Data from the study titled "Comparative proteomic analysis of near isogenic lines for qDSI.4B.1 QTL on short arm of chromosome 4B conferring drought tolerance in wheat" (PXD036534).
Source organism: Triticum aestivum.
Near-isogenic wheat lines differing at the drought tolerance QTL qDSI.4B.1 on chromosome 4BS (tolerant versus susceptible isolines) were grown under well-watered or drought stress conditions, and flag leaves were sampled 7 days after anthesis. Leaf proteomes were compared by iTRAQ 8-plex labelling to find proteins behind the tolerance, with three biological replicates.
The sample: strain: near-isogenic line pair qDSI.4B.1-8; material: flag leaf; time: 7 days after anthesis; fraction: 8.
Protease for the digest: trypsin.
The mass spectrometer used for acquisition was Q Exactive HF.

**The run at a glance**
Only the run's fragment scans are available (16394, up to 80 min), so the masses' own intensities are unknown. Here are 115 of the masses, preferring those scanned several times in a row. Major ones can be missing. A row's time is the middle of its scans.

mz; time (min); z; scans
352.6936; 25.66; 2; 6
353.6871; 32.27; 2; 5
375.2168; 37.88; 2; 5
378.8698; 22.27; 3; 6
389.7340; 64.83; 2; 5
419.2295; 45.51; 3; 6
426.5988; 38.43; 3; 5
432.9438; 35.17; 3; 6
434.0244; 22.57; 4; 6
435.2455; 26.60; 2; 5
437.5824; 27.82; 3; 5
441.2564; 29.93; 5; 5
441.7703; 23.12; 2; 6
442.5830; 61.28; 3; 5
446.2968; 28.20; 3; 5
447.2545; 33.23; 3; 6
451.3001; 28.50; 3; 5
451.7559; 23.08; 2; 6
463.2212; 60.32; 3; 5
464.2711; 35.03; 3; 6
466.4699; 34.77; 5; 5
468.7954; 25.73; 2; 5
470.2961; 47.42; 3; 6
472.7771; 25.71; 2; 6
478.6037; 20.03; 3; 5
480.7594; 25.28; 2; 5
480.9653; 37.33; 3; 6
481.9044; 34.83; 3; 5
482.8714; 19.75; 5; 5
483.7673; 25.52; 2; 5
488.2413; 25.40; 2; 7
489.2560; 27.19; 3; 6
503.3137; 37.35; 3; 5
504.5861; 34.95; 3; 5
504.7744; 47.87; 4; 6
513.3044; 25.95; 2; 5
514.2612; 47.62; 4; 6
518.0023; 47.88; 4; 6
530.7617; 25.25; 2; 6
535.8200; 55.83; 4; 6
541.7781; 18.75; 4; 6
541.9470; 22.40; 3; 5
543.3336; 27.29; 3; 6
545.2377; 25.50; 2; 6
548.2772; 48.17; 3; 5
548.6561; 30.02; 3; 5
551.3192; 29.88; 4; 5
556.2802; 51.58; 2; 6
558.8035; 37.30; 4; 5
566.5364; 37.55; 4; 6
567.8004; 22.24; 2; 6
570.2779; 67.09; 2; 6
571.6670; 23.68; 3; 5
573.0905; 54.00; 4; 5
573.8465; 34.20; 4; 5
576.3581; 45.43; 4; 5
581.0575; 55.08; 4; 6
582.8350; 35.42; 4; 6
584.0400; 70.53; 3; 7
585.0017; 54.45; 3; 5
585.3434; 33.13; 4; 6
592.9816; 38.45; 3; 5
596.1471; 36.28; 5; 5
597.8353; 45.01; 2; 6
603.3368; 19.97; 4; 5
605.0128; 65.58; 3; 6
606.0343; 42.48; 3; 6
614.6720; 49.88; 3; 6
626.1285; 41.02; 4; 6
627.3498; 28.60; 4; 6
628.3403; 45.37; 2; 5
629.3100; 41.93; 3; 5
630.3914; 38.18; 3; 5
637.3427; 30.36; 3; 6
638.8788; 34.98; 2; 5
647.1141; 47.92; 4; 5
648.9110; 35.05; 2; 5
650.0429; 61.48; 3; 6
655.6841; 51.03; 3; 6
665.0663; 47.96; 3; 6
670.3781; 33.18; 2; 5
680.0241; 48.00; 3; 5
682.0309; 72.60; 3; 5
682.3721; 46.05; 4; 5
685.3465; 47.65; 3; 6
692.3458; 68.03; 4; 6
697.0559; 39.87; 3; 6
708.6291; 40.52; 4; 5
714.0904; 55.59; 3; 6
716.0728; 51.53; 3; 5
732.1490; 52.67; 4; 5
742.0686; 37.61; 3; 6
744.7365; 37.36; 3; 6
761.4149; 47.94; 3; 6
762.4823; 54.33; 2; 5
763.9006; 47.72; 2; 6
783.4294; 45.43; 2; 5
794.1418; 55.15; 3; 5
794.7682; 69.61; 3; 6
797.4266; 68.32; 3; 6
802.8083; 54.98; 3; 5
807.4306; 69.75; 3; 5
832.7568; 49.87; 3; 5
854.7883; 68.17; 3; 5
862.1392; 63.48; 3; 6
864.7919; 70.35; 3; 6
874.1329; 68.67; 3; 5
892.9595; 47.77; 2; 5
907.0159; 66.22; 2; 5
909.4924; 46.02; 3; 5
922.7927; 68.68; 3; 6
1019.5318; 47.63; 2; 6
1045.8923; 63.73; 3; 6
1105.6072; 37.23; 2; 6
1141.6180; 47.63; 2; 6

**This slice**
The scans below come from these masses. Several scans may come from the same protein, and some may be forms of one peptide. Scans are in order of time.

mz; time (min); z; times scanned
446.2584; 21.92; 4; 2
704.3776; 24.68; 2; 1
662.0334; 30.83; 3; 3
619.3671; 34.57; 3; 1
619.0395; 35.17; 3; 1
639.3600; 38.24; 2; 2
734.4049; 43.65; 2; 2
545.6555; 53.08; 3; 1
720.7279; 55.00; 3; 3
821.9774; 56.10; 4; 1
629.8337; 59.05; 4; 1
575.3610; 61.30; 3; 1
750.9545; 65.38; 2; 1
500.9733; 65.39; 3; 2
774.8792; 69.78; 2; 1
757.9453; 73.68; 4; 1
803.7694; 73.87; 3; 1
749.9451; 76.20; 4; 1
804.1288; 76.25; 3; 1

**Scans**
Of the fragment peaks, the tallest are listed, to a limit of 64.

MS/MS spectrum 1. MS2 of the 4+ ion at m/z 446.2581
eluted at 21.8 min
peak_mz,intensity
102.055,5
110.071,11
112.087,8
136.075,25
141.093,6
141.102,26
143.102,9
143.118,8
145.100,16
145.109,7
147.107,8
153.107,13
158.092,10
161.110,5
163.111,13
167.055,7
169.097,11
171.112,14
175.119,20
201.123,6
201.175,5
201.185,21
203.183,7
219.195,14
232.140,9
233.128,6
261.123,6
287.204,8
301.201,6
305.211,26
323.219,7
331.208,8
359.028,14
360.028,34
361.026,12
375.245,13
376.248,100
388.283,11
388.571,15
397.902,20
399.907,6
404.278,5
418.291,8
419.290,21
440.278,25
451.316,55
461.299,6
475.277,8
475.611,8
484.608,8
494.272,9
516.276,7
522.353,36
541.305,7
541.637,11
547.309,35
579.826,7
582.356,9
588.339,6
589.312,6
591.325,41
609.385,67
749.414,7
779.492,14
Fragment ions: none
First choice: unassigned

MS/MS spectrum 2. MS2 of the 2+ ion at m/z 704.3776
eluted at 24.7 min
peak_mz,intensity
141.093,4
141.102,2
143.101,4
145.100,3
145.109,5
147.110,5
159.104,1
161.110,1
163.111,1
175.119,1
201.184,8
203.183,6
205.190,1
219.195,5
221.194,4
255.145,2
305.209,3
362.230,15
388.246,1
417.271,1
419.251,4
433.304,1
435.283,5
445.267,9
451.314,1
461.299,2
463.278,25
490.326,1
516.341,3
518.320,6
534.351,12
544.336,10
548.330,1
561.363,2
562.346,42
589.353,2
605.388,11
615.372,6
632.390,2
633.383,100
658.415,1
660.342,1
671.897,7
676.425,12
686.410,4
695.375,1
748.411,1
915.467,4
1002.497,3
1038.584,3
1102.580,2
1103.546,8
Fragment ions: y(1) +R at 175.119, y(6) at 660.342, y(9) +PSA at 915.467, y(10) +S at 1002.497, b(5) at 748.411, y(2)-NH3 at 255.145, a(3) at 562.346, p-H2O++ at 695.375, intact tag at 305.209
First choice: [+304.2054]-TSPSAPGSFPR
Assignment confidence: fairly high, 90%

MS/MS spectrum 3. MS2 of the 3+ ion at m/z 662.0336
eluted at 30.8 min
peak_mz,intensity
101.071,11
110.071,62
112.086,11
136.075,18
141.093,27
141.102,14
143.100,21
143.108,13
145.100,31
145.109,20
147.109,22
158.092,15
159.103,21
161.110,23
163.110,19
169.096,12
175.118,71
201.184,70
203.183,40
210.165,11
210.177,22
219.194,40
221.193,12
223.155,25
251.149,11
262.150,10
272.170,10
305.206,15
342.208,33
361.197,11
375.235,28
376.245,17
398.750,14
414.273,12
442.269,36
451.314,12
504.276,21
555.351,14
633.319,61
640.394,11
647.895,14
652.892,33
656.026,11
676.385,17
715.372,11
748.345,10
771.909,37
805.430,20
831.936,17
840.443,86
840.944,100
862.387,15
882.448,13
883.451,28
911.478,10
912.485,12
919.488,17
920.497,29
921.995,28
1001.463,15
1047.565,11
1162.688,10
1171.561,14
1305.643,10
Fragment ions: y(1) +R at 175.118, y(2) +S at 262.150, y(3) +L at 375.235, y(4) +E at 504.276, y(5) +E at 633.319, y(6) +D at 748.345, y(7) +N at 862.387, y(12)++ at 715.372, y(13)++ +I at 771.909, b(1) +[+304.2054]-H at 442.269, b(2) +I at 555.351, b(3)++ +Q at 342.208, b(4)++ +L at 398.750, b(9)++ at 676.385, b(11)++ +EE at 805.430, y(1)-NH3 at 158.092, y(8)-NH3 at 1001.463, y(10)-NH3 at 1171.561, a(1) at 414.273, p-H2O+++ at 656.026, immonium Q at 101.071, immonium H at 110.071, immonium R-NH3 at 112.086
First choice: [+304.2054]-HIQLAVRNDEELSR
Assignment confidence: high, 99%

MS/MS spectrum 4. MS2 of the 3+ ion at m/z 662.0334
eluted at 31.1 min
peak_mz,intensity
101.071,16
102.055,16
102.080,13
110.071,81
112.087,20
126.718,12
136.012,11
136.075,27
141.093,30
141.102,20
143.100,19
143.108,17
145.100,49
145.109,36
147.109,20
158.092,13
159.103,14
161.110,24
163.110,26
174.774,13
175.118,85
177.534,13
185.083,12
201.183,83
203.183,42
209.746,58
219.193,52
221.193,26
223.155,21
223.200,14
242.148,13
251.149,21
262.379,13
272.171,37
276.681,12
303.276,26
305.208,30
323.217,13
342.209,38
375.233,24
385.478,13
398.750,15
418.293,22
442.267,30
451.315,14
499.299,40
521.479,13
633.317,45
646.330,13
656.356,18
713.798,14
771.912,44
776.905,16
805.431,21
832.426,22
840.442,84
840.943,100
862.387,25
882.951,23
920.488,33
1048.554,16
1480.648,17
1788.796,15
The same precursor as scan 3 and at about the same time. The peaks in common include scan 3's b(3)++, b(4)++, b(11)++, y(1), y(3), y(5), y(7) and y(13)++.
Fragment ions: y(1) +R at 175.118, y(3) +LS at 375.233, y(5) +EE at 633.317, y(7) +ND at 862.387, y(13)++ at 771.912, b(1) +[+304.2054]-H at 442.267, b(3)++ +IQ at 342.209, b(4)++ +L at 398.750, b(11)++ at 805.431, y(1)-NH3 at 158.092, p-NH3+++ at 656.356, immonium Q at 101.071, immonium E at 102.055, immonium H at 110.071, immonium R-NH3 at 112.087
First choice: [+304.2054]-HIQLAVRNDEELSR
Assignment confidence: high, 99%

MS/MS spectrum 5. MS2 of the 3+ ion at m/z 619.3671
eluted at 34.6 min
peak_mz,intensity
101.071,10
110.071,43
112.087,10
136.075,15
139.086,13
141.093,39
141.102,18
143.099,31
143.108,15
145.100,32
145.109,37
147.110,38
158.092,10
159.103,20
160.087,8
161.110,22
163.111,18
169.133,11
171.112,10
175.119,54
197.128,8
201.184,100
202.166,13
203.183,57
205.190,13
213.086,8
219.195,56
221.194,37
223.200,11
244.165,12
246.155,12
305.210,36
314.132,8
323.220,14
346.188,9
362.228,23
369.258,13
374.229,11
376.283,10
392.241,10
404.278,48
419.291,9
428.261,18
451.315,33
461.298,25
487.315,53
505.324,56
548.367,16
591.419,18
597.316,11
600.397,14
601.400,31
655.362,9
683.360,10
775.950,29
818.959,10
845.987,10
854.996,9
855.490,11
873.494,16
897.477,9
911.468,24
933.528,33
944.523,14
Fragment ions: y(1) +R at 175.119, y(4) +PVG at 428.261, y(8) at 873.494, y(9) +A at 944.523, b(1) +[+304.2054]-S at 392.241, y(1)-NH3 at 158.092, immonium Q at 101.071, immonium R-NH3 at 112.087, intact tag at 305.210
First choice: [+304.2054]-SSK[+304.2054]AGLQFPVGR isolated at M+1
Assignment confidence: low, 55%
Alternative assignments: anything else - low, 45%

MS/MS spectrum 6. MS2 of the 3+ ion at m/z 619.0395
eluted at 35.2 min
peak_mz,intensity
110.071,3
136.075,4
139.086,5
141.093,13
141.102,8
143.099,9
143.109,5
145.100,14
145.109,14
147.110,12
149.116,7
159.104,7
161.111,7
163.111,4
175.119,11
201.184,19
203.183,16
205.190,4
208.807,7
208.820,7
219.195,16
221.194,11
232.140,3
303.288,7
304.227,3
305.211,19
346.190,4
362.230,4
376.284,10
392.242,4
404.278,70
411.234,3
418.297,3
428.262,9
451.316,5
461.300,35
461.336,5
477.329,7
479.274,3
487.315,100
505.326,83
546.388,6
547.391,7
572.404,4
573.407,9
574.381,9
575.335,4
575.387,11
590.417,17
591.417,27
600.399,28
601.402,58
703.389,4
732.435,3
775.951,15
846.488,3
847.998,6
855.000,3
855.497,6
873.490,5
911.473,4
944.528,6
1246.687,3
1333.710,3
Fragment ions: y(1) +R at 175.119, y(2) +G at 232.140, y(4) +PV at 428.262, y(5) +F at 575.335, y(6) +Q at 703.389, y(8) +GL at 873.490, y(9) +A at 944.528, y(11)++ +SK[+304.2054] at 732.435, b(1) +[+304.2054]-S at 392.242, b(2) +S at 479.274, y(4)-NH3 at 411.234, intact tag at 305.211
First choice: [+304.2054]-SSK[+304.2054]AGLQFPVGR
Assignment confidence: fairly high, 90%

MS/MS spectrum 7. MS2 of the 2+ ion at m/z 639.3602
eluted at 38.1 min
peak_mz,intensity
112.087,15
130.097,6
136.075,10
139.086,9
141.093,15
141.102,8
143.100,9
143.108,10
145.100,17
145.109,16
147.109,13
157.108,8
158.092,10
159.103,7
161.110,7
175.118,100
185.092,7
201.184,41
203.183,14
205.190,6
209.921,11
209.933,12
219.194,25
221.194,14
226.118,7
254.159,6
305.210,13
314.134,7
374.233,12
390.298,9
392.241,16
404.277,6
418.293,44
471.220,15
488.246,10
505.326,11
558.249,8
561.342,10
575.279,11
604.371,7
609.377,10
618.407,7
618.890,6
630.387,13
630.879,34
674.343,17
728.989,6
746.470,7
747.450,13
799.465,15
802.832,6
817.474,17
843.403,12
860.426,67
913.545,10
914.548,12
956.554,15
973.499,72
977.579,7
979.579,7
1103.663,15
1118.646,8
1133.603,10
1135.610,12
Fragment ions: y(1) +R at 175.118, y(4) +PSE at 488.246, y(5) +S at 575.279, y(6) +V at 674.343, y(7) +W at 860.426, b(1) +[+304.2054]-I at 418.293, b(2) +W at 604.371, y(1)-H2O at 157.108, y(1)-NH3 at 158.092, y(4)-NH3 at 471.220, y(5)-NH3 at 558.249, y(7)-NH3 at 843.403, b(6)-H2O at 956.554, a(1) at 390.298, internal-PSE at 314.134, immonium R-NH3 at 112.087, intact tag at 305.210
First choice: [+304.2054]-IWVSPSER
Assignment confidence: fairly high, 95%

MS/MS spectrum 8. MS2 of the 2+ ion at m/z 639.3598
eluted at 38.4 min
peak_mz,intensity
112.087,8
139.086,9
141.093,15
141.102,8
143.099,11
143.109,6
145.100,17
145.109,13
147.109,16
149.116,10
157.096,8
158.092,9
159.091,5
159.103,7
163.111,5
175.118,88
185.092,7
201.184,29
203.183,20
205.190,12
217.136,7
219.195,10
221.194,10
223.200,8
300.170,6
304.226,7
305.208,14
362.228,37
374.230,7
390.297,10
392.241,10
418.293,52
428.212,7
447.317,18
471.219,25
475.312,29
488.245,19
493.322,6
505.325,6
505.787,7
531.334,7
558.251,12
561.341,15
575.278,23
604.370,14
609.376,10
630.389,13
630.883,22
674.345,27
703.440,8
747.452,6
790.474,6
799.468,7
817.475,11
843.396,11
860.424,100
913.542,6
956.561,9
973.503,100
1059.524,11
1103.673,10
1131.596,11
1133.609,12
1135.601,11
The same precursor as scan 7 and at about the same time. Recurring here: that scan's b(1), b(2), y(1), y(4), y(5), y(6) and y(7).
Fragment ions: y(1) +R at 175.118, y(4) +PSE at 488.245, y(5) +S at 575.278, y(6) +V at 674.345, y(7) +W at 860.424, b(1) +[+304.2054]-I at 418.293, b(2) +W at 604.370, b(3) +V at 703.440, b(4) +S at 790.474, y(1)-NH3 at 158.092, y(4)-NH3 at 471.219, y(5)-NH3 at 558.251, y(7)-NH3 at 843.396, a(1) at 390.297, immonium R-NH3 at 112.087, immonium W at 159.091
First choice: [+304.2054]-IWVSPSER
Assignment confidence: high, 99%

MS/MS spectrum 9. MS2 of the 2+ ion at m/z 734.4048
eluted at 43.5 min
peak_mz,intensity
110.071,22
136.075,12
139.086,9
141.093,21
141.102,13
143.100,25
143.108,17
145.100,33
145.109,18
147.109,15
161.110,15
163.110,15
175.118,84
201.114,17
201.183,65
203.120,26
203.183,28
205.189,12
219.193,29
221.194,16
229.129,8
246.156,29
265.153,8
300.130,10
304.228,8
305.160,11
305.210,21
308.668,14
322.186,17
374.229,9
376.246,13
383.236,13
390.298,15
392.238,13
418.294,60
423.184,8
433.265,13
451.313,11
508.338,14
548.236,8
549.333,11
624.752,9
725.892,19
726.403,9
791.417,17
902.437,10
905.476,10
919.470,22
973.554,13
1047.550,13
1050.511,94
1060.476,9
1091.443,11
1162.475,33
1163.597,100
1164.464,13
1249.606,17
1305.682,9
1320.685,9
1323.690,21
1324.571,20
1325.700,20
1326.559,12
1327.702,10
Fragment ions: y(1) +R at 175.118, y(2) +F at 322.186, y(7) at 791.417, y(8) +Q at 919.470, y(9) +M at 1050.511, b(1) +[+304.2054]-I at 418.294, b(2) +M at 549.333, b(5) +QNN at 905.476, b(7) +AA at 1047.550, y(2)-NH3 at 305.160, y(8)-NH3 at 902.437, a(1) at 390.298, p-NH3++ at 725.892, internal-NNA at 300.130, intact tag at 305.210
First choice: [+304.2054]-IMQNNAAVFR
Assignment confidence: high, 99%

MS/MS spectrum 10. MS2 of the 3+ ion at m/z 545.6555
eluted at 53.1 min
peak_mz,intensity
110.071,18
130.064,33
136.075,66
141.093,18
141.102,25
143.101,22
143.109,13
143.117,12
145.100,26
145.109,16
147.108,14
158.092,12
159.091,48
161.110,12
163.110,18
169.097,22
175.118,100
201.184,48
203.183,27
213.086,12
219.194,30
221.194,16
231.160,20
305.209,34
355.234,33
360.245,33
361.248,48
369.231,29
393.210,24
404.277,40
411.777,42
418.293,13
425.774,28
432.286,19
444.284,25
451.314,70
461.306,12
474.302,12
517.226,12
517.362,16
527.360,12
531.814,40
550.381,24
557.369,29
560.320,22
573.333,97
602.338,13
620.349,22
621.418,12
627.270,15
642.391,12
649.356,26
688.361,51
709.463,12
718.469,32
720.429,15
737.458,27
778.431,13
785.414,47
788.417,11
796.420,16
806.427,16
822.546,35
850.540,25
Fragment ions: y(1) +R at 175.118, y(5) at 573.333, y(6) +N[+0.9840] at 688.361, y(7) +P at 785.414, y(7)++ at 393.210, b(1) +[+304.2054]-R at 461.306, b(1)++ at 231.160, b(3) +IY at 737.458, b(3)++ at 369.231, b(4) +L at 850.540, b(4)++ at 425.774, b(5)++ +P at 474.302, b(6)++ +N[+0.9840] at 531.814, b(7)++ +G at 560.320, y(1)-NH3 at 158.092, b(2)-NH3 at 557.369, b(3)-NH3 at 720.429, a(3) at 709.463, a(4) at 822.546, immonium Y at 136.075, intact tag at 305.209
First choice: [+304.2054]-RIYLPN[+0.9840]GLLDR
Assignment confidence: high, 99%

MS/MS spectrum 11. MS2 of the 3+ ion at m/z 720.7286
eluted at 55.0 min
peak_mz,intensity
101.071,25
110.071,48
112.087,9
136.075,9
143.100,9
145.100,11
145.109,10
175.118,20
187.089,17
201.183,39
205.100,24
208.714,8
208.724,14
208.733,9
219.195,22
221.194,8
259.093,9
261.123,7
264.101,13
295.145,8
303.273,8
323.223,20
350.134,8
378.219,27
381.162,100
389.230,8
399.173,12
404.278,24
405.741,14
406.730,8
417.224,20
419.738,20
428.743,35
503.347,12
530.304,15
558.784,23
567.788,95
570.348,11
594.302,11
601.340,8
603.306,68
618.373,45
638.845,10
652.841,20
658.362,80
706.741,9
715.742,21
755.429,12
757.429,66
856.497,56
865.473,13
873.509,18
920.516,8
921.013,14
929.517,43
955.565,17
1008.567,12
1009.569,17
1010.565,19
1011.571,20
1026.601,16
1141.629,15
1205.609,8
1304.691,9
Fragment ions: y(1) +R at 175.118, y(6) at 530.304, y(7) +A at 601.340, y(8) +G at 658.362, y(9) +V at 757.429, y(11) +VV at 955.565, y(12) +A at 1026.601, y(13) +D at 1141.629, b(1) +[+304.2054]-V at 404.278, b(2) +V at 503.347, b(3) +D at 618.373, b(4) +H at 755.429, b(4)++ at 378.219, b(5)++ +T at 428.743, b(7)++ +YD at 567.788, b(8) +A at 1205.609, b(8)++ at 603.306, b(9)++ +V at 652.841, y(12)-NH3 at 1009.569, b(5)-H2O++ at 419.738, b(7)-H2O++ at 558.784, b(8)-H2O++ at 594.302, internal-YDA at 350.134, immonium H at 110.071, immonium R-NH3 at 112.087, immonium Y at 136.075, y(12)-NH3 iso1 at 1010.565, y(12)-NH3 iso2 at 1011.571
First choice: [+304.2054]-VVDHTYDAVVVGAGGAGLR
Assignment confidence: high, 99%

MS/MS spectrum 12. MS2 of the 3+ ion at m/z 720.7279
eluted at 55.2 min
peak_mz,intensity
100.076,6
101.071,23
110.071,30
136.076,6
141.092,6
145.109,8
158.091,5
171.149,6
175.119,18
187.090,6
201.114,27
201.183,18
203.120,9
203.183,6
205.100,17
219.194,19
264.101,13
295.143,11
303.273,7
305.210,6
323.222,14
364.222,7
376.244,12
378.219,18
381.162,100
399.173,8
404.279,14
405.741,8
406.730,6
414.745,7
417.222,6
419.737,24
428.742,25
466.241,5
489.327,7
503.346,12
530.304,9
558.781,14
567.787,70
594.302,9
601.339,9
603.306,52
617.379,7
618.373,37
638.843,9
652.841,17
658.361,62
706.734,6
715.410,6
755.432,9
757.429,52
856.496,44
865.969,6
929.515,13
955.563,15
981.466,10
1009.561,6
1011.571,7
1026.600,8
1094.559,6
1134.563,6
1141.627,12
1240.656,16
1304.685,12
The same precursor as scan 11 and at about the same time. The peaks in common include that scan's y(1), y(6), y(7), y(8), y(9), y(11), y(12) and y(13).
Fragment ions: y(1) +R at 175.119, y(6) at 530.304, y(7) +A at 601.339, y(8) +G at 658.361, y(9) +V at 757.429, y(11) +VV at 955.563, y(12) +A at 1026.600, y(13) +D at 1141.627, b(1) +[+304.2054]-V at 404.279, b(2) +V at 503.346, b(3) +D at 618.373, b(4) +H at 755.432, b(4)++ at 378.219, b(5)++ +T at 428.742, b(7) +YD at 1134.563, b(7)++ at 567.787, b(8)++ +A at 603.306, b(9)++ +V at 652.841, y(1)-NH3 at 158.091, b(5)-H2O++ at 419.737, b(7)-H2O++ at 558.781, b(8)-H2O++ at 594.302, immonium H at 110.071, immonium Y at 136.076, intact tag at 305.210
First choice: [+304.2054]-VVDHTYDAVVVGAGGAGLR
Assignment confidence: high, 99%

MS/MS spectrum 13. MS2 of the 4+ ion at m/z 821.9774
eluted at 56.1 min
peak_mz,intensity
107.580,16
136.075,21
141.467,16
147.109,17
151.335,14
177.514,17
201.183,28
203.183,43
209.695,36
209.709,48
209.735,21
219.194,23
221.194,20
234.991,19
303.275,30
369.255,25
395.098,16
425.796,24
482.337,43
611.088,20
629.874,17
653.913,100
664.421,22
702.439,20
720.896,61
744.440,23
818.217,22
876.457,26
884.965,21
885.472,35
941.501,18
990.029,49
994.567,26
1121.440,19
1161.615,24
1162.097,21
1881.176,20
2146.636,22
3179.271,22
Fragment ions: y(7) at 744.440, y(14)++ at 720.896, y(17)++ +QAE at 884.965, y(18)++ +L at 941.501, y(19)++ +P at 990.029, y(23)++ at 1161.615, b(1)++ +[+304.2054]-K[+304.2054] at 369.255, b(2)++ +L at 425.796, b(3)++ +I at 482.337, b(7)++ at 653.913, b(8)++ +P at 702.439, y(17)-NH3++ at 876.457, y(17)++ iso1 at 885.472
First choice: [+304.2054]-K[+304.2054]LIGATNPLQAEPGTIRGDLAVQTGR
Assignment confidence: fairly high, 90%

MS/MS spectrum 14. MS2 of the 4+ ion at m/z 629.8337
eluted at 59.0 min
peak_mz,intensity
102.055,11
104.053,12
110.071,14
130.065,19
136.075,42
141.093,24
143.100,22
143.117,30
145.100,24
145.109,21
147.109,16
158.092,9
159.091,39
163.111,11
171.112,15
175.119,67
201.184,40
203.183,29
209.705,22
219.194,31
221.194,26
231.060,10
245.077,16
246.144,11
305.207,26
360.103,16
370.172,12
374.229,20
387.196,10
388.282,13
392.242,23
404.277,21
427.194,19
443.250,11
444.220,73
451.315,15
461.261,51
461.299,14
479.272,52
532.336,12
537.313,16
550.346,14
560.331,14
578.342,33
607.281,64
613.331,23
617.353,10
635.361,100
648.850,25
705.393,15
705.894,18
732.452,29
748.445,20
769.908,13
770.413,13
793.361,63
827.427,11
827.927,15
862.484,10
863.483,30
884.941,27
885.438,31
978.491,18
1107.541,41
Fragment ions: y(1) +R at 175.119, y(3) +PD at 387.196, y(4) +G at 444.220, y(5) +Y at 607.281, y(6) +W at 793.361, y(7)++ +K[+304.2054] at 613.331, y(8)++ +A at 648.850, y(9)++ +L at 705.393, y(10)++ +E at 769.908, y(11)++ +D at 827.427, y(12)++ +D at 884.941, b(1) +[+304.2054]-S at 392.242, b(2) +S at 479.272, b(3) +V at 578.342, b(4) +G at 635.361, b(5) +I at 748.445, b(6) +D at 863.483, b(7) +D at 978.491, b(8) +E at 1107.541, b(11)++ +LAK[+304.2054] at 862.484, y(1)-NH3 at 158.092, y(3)-NH3 at 370.172, y(4)-NH3 at 427.194, b(2)-H2O at 461.261, b(3)-H2O at 560.331, b(4)-H2O at 617.353, a(3) at 550.346, internal-GI-CO at 143.117, internal-GI at 171.112, internal-DD at 231.060, internal-DE at 245.077, internal-DDE at 360.103, immonium E at 102.055, immonium Y at 136.075, immonium W at 159.091, y(9)++ iso1 at 705.894, y(10)++ iso1 at 770.413, y(11)++ iso1 at 827.927, y(12)++ iso1 at 885.438
First choice: [+304.2054]-SSVGIDDELAK[+304.2054]WYGPDR
Assignment confidence: high, 99%

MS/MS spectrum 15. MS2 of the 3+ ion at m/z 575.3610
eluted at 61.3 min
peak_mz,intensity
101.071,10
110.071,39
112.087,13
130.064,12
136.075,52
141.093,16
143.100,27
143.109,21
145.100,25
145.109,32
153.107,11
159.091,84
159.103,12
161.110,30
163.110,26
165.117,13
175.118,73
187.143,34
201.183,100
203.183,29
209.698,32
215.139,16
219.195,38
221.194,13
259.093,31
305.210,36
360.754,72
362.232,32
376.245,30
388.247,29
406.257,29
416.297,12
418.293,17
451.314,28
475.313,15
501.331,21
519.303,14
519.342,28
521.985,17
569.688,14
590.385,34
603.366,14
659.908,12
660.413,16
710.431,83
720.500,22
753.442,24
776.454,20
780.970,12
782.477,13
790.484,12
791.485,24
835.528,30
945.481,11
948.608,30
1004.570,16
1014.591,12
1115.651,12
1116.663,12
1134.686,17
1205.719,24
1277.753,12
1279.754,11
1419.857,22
Fragment ions: y(1) +R at 175.118, y(3) +K[+304.2054]L at 720.500, y(3)++ at 360.754, y(4) +D at 835.528, y(5) +L at 948.608, y(6) +W at 1134.686, y(7) +A at 1205.719, y(7)++ at 603.366, y(8)++ +I at 659.908, b(1) +[+304.2054]-T at 406.257, b(2) +I at 519.342, b(3) +A at 590.385, b(4) +W at 776.454, b(6) +LD at 1004.570, b(2)-H2O at 501.331, b(7)-NH3++ at 710.431, p-NH3+++ at 569.688, immonium R-NH3 at 112.087, immonium W at 159.091, intact tag at 305.210, y(8)++ iso1 at 660.413
First choice: [+304.2054]-TIAWLDK[+304.2054]LR
Assignment confidence: high, 99%

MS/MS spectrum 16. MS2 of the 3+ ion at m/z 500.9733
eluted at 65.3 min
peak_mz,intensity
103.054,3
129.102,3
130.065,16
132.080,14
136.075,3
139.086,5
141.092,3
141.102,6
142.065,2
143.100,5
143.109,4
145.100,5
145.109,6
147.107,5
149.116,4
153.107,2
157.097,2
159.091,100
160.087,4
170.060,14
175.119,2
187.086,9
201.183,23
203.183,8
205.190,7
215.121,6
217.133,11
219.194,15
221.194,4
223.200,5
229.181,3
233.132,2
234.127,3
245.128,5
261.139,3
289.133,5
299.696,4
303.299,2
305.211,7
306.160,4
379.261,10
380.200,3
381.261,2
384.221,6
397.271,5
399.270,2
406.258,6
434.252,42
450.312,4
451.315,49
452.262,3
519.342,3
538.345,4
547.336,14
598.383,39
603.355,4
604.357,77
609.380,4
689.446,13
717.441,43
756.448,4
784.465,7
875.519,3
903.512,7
Fragment ions: y(1) +K[+304.2054] at 451.315, y(2) +F at 598.383, y(2)++ at 299.696, y(3) +W at 784.465, b(1) +[+304.2054]-E at 434.252, b(2) +I at 547.336, b(3) +G at 604.357, b(4) +L at 717.441, b(5) +W at 903.512, y(3)-NH3++ at 384.221, a(1) at 406.258, a(2) at 519.342, a(4) at 689.446, a(5) at 875.519, immonium W at 159.091, intact tag at 305.211
First choice: [+304.2054]-EIGLWFK[+304.2054]
Assignment confidence: high, 99%

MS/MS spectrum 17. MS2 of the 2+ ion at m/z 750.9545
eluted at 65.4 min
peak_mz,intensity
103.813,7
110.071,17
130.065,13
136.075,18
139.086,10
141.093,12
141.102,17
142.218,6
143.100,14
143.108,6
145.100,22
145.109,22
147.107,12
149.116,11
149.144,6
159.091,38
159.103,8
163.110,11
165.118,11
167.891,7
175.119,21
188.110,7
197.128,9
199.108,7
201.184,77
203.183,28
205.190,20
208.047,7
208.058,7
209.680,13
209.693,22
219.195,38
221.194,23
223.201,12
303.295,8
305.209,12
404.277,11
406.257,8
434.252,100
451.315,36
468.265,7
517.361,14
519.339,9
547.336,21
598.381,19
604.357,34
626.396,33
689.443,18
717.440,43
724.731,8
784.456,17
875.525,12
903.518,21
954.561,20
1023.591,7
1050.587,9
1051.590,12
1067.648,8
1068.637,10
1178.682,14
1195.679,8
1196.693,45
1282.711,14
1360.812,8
The same neutral mass as scan 16, in a different charge state and at about the same time. The peaks in common include scan 16's b(1), b(2), b(3), b(4), b(5), y(1), y(2) and y(3).
Fragment ions: y(1) +K[+304.2054] at 451.315, y(2) +F at 598.381, y(3) +W at 784.456, y(5) +GL at 954.561, y(6) +I at 1067.648, b(1) +[+304.2054]-E at 434.252, b(2) +I at 547.336, b(3) +G at 604.357, b(4) +L at 717.440, b(5) +W at 903.518, b(6) +F at 1050.587, a(1) at 406.257, a(2) at 519.339, a(4) at 689.443, a(5) at 875.525, immonium W at 159.091, intact tag at 305.209
First choice: [+304.2054]-EIGLWFK[+304.2054]
Assignment confidence: high, 99%

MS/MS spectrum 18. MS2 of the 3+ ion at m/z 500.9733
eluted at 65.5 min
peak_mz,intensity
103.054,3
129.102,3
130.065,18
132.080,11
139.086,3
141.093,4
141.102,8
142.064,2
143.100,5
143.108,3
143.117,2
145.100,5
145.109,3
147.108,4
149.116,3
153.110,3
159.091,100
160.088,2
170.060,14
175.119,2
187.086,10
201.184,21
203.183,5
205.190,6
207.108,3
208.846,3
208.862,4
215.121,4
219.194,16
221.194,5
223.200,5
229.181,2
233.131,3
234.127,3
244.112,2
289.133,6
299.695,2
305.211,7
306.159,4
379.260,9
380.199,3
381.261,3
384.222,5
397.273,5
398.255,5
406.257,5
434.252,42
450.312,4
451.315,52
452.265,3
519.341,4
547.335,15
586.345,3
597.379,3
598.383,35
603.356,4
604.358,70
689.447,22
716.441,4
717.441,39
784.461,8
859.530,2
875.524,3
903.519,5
The same precursor as scan 16 and at about the same time. Recurring here: scan 16's b(2), b(3), b(4), b(5), y(1), y(2), y(2)++ and y(3).
Fragment ions: y(1) +K[+304.2054] at 451.315, y(2) +F at 598.383, y(2)++ at 299.695, y(3) +W at 784.461, b(1) +[+304.2054]-E at 434.252, b(2) +I at 547.335, b(3) +G at 604.358, b(4) +L at 717.441, b(5) +W at 903.519, y(3)-NH3++ at 384.222, b(3)-H2O at 586.345, a(1) at 406.257, a(2) at 519.341, a(4) at 689.447, a(5) at 875.524, immonium W at 159.091, intact tag at 305.211
First choice: [+304.2054]-EIGLWFK[+304.2054]
Assignment confidence: high, 99%

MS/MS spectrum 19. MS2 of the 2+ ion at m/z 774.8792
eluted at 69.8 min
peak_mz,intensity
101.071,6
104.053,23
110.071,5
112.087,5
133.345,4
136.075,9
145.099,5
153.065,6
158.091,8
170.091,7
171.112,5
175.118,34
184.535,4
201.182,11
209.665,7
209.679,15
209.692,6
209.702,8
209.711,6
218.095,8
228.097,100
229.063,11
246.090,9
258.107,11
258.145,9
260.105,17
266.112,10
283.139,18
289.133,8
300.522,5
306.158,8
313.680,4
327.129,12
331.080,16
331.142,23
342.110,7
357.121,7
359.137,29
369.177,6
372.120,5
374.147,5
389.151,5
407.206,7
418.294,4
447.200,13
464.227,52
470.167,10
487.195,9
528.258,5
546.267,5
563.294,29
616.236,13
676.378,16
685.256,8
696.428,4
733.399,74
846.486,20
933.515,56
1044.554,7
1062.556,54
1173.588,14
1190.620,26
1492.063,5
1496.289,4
Fragment ions: y(1) +R at 175.118, y(2) +M at 306.158, y(3) +T at 407.206, y(4) +G at 464.227, y(5) +V at 563.294, y(6) +L at 676.378, y(7) +G at 733.399, y(8) +L at 846.486, y(9) +S at 933.515, y(10) +E at 1062.556, y(11) +Q at 1190.620, b(2) +[+42.0106]-AN at 228.097, b(3) +M at 359.137, b(4) +Q at 487.195, b(5) +E at 616.236, y(1)-NH3 at 158.091, y(2)-NH3 at 289.133, y(4)-NH3 at 447.200, y(5)-NH3 at 546.267, y(10)-H2O at 1044.554, y(11)-NH3 at 1173.588, b(3)-NH3 at 342.110, b(4)-NH3 at 470.167, b(6)-H2O at 685.256, a(3) at 331.142, internal-LG at 171.112, internal-NM-CO at 218.095, internal-NM at 246.090, internal-QE at 258.107, internal-SLG at 258.145, internal-MQ at 260.105, internal-NMQ at 374.147, internal-MQE at 389.151, immonium Q at 101.071, immonium M at 104.053, immonium R-NH3 at 112.087
First choice: [+42.0106]-ANMQESLGLVGTMR
Assignment confidence: high, 99%

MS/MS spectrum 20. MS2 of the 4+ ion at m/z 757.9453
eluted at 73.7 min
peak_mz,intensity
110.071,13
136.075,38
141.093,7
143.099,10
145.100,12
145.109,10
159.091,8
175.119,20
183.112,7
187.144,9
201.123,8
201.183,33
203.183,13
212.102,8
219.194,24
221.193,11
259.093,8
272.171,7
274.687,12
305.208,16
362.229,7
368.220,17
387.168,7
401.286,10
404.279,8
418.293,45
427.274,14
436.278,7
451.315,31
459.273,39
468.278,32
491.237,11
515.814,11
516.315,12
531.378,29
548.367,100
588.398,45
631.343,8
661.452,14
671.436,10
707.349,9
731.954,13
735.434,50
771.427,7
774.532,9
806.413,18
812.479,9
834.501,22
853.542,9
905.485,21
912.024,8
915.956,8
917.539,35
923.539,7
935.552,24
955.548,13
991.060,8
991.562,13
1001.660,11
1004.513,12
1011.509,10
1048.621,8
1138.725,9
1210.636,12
Fragment ions: y(1) +K[+304.2054] at 451.315, y(2) +P at 548.367, y(2)++ at 274.687, y(3) +L at 661.452, y(4) +L at 774.532, y(6) +NL at 1001.660, y(7) +H at 1138.725, y(10)++ +PNI at 731.954, y(14)++ at 912.024, y(15)++ +S at 955.548, y(16)++ +A at 991.060, b(1) +[+304.2054]-L at 418.293, b(2) +L at 531.378, b(3) +G at 588.398, b(4) +M[+15.9949] at 735.434, b(5) +V at 834.501, b(6) +T at 935.552, b(7) +I at 1048.621, y(15)-CH4SO++ at 923.539, b(4)-CH4SO at 671.436, b(6)-H2O at 917.539, internal-VT-H2O at 183.112, internal-VT at 201.123, internal-PN at 212.102, immonium H at 110.071, intact tag at 305.208, y(16)++ iso1 at 991.562
First choice: [+304.2054]-LLGM[+15.9949]VTIASGGVM[+15.9949]PNIHNLLLPK[+304.2054]
Assignment confidence: high, 99%

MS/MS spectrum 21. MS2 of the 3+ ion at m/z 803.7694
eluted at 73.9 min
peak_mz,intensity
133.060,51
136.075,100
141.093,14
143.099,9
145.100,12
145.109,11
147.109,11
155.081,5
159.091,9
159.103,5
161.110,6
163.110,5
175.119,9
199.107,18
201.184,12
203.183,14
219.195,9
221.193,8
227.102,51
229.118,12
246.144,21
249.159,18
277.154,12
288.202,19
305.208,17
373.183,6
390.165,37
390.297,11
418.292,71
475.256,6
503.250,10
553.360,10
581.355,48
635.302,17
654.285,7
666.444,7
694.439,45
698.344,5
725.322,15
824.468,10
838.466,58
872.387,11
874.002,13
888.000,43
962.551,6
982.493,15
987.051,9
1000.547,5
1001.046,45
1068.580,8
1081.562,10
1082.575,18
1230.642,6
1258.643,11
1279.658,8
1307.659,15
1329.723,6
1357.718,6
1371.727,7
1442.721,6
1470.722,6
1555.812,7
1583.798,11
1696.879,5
Fragment ions: y(1) +N at 133.060, y(2) +L at 246.144, y(5) +PEY at 635.302, b(1) +[+304.2054]-I at 418.292, b(2) +Y at 581.355, b(3) +L at 694.439, b(6) +PNG at 962.551, b(12)++ at 838.466, b(13)++ +V at 888.000, b(15)++ +PE at 1001.046, b(16)++ +Y at 1082.575, y(2)-NH3 at 229.118, a(1) at 390.297, a(2) at 553.360, a(3) at 666.444, internal-PE-CO at 199.107, internal-PE at 227.102, internal-YL-CO at 249.159, internal-YL at 277.154, internal-RSE at 373.183, internal-PEY at 390.165, internal-PEYL at 503.250, immonium Y at 136.075
First choice: [+304.2054]-IYLPNGLLDRSEVPEYLN
Assignment confidence: high, 99%

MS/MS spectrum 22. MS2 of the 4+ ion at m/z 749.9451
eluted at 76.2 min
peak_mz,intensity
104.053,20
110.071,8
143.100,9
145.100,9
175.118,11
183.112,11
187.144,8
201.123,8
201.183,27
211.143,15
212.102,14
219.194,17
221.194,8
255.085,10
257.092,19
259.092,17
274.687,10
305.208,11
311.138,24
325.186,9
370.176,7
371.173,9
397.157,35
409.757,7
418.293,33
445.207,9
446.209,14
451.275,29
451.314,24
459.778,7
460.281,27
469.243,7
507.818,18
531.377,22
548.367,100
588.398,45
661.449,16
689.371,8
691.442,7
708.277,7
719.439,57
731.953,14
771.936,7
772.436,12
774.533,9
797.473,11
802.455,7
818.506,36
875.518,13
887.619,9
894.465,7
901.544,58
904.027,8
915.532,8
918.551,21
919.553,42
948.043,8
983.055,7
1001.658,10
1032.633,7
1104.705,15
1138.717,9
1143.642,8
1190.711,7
Against scan 20, the neutral mass is about 32.00 Da lighter. Recurring here: scan 20's y(1), y(2), y(2)++, y(3), y(4), y(6), y(7) and y(10)++.
Fragment ions: y(1) +K[+304.2054] at 451.314, y(2) +P at 548.367, y(2)++ at 274.687, y(3) +L at 661.449, y(4) +L at 774.533, y(5) +L at 887.619, y(6) +N at 1001.658, y(7) +H at 1138.717, y(10)++ +PNI at 731.953, y(11)++ +M at 797.473, y(13)++ +GV at 875.518, y(14)++ +G at 904.027, y(16)++ +AS at 983.055, b(1) +[+304.2054]-L at 418.293, b(2) +L at 531.377, b(3) +G at 588.398, b(4) +M at 719.439, b(5) +V at 818.506, b(6) +T at 919.553, b(7) +I at 1032.633, b(9) +AS at 1190.711, b(6)-H2O at 901.544, a(4) at 691.442, internal-VT-H2O at 183.112, internal-VT at 201.123, internal-LP at 211.143, internal-PN at 212.102, internal-PNI at 325.186, internal-PNIHNL at 689.371, immonium M at 104.053, immonium H at 110.071, intact tag at 305.208
First choice: [+304.2054]-LLGMVTIASGGVMPNIHNLLLPK[+304.2054]
Assignment confidence: high, 99%

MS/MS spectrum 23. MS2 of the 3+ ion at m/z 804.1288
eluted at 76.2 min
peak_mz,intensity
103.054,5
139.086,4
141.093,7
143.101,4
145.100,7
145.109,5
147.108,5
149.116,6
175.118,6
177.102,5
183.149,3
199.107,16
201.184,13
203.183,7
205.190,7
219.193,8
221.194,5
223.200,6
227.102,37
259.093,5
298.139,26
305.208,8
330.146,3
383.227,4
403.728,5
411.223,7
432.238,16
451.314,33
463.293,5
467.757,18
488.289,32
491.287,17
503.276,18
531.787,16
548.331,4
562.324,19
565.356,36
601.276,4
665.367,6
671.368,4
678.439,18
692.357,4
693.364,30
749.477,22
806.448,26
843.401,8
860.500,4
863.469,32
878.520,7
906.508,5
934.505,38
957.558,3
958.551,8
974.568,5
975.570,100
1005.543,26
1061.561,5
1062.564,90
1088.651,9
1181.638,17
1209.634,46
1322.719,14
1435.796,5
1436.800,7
Fragment ions: y(1) +K[+304.2054] at 451.314, y(2) +N at 565.356, y(3) +L at 678.439, y(4) +A at 749.477, y(5) +E at 878.520, y(6) +P at 975.570, y(6)++ at 488.289, y(7) +I at 1088.651, b(1) +[+304.2054]-W at 491.287, b(2) +A at 562.324, b(3) +M at 693.364, b(4) +L at 806.448, b(5) +G at 863.469, b(6) +A at 934.505, b(7) +A at 1005.543, b(8) +G at 1062.564, b(9) +F at 1209.634, b(10) +I at 1322.719, b(11) +I at 1435.796, y(2)-NH3 at 548.331, y(5)-H2O at 860.500, y(6)-H2O at 957.558, y(6)-NH3 at 958.551, a(1) at 463.293, a(3) at 665.367, a(6) at 906.508, a(9) at 1181.638, internal-PE-CO at 199.107, internal-PE at 227.102, internal-PEA at 298.139, internal-IPEA at 411.223, intact tag at 305.208, b(11) iso1 at 1436.800
First choice: [+304.2054]-WAMLGAAGFIIPEALNK[+304.2054]
Assignment confidence: high, 99%

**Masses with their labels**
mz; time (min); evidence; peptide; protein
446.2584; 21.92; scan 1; unlabelled; -
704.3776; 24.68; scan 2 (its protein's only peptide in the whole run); [+304.2054]-TSPSAPGSFPR; Alpha/beta hydrolase fold-3 domain-containing protein (A0A9R1EQ40) (rests on one peptide)
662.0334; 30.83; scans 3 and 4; [+304.2054]-HIQLAVRNDEELSR; H2A-4
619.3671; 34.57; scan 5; [+304.2054]-SSK[+304.2054]AGLQFPVGR isolated at M+1 (uncertain); H2A-4 (or a close relative), if the peptide is right
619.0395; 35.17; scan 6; [+304.2054]-SSK[+304.2054]AGLQFPVGR; H2A-4 (or a close relative)
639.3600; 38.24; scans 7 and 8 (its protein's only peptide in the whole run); [+304.2054]-IWVSPSER; RCC1-like domain-containing protein (A0A9R1JGE9) (rests on one peptide)
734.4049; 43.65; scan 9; [+304.2054]-IMQNNAAVFR; Succinate dehydrogenase [ubiquinone] flavoprotein subunit, mitochondrial (A0A9R1KP48)
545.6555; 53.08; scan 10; [+304.2054]-RIYLPN[+0.9840]GLLDR; Chlorophyll a-b binding protein, chloroplastic (A0A3B6HUR4)
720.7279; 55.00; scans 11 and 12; [+304.2054]-VVDHTYDAVVVGAGGAGLR; Succinate dehydrogenase [ubiquinone] flavoprotein subunit, mitochondrial (A0A9R1KP48)
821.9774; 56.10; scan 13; [+304.2054]-K[+304.2054]LIGATNPLQAEPGTIRGDLAVQTGR; Nucleoside diphosphate kinase (A0A3B6KBK7)
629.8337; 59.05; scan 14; [+304.2054]-SSVGIDDELAK[+304.2054]WYGPDR; Chlorophyll a-b binding protein, chloroplastic (A0A3B6HUR4)
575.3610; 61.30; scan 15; [+304.2054]-TIAWLDK[+304.2054]LR; Succinate dehydrogenase [ubiquinone] flavoprotein subunit, mitochondrial (A0A9R1KP48)
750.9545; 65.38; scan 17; [+304.2054]-EIGLWFK[+304.2054]; Nucleoside diphosphate kinase (A0A3B6KBK7)
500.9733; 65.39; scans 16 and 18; [+304.2054]-EIGLWFK[+304.2054]; Nucleoside diphosphate kinase (A0A3B6KBK7)
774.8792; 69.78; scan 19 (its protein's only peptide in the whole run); [+42.0106]-ANMQESLGLVGTMR; Guanine nucleotide-binding protein subunit beta-like protein A (A0A3B5Y5J8) (rests on one peptide)
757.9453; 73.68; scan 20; [+304.2054]-LLGM[+15.9949]VTIASGGVM[+15.9949]PNIHNLLLPK[+304.2054]; H2A-4
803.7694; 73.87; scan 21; [+304.2054]-IYLPNGLLDRSEVPEYLN; Chlorophyll a-b binding protein, chloroplastic (A0A3B6HUR4)
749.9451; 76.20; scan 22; [+304.2054]-LLGMVTIASGGVMPNIHNLLLPK[+304.2054]; H2A-4
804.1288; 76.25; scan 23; [+304.2054]-WAMLGAAGFIIPEALNK[+304.2054]; Chlorophyll a-b binding protein, chloroplastic (A0A3B6HUR4)

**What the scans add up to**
- Scans 3, 4, 6, 20 and 22: 3 peptides of Protein H2A.7 (H2A-4, Q43312). These scans cover residues 20-31 and 84-120 of its 134 residues. 1 of the peptides could also come from a close relative. Scan 5 may belong here too.
- Scans 9, 11, 12 and 15: 3 peptides of Succinate dehydrogenase [ubiquinone] flavoprotein subunit, mitochondrial (CFC21_067907, A0A9R1KP48). These scans cover residues 32-50, 469-477 and 495-504 of its 621 residues.
- Scans 10, 14, 21 and 23: 4 peptides of Chlorophyll a-b binding protein, chloroplastic (LOC123096214, A0A3B6HUR4). These scans cover residues 57-92 and 128-144 of its 288 residues.
- Scans 13, 16, 17 and 18: 2 peptides of Nucleoside diphosphate kinase (A0A3B6KBK7). These scans cover residues 158-183 and 198-204 of its 221 residues.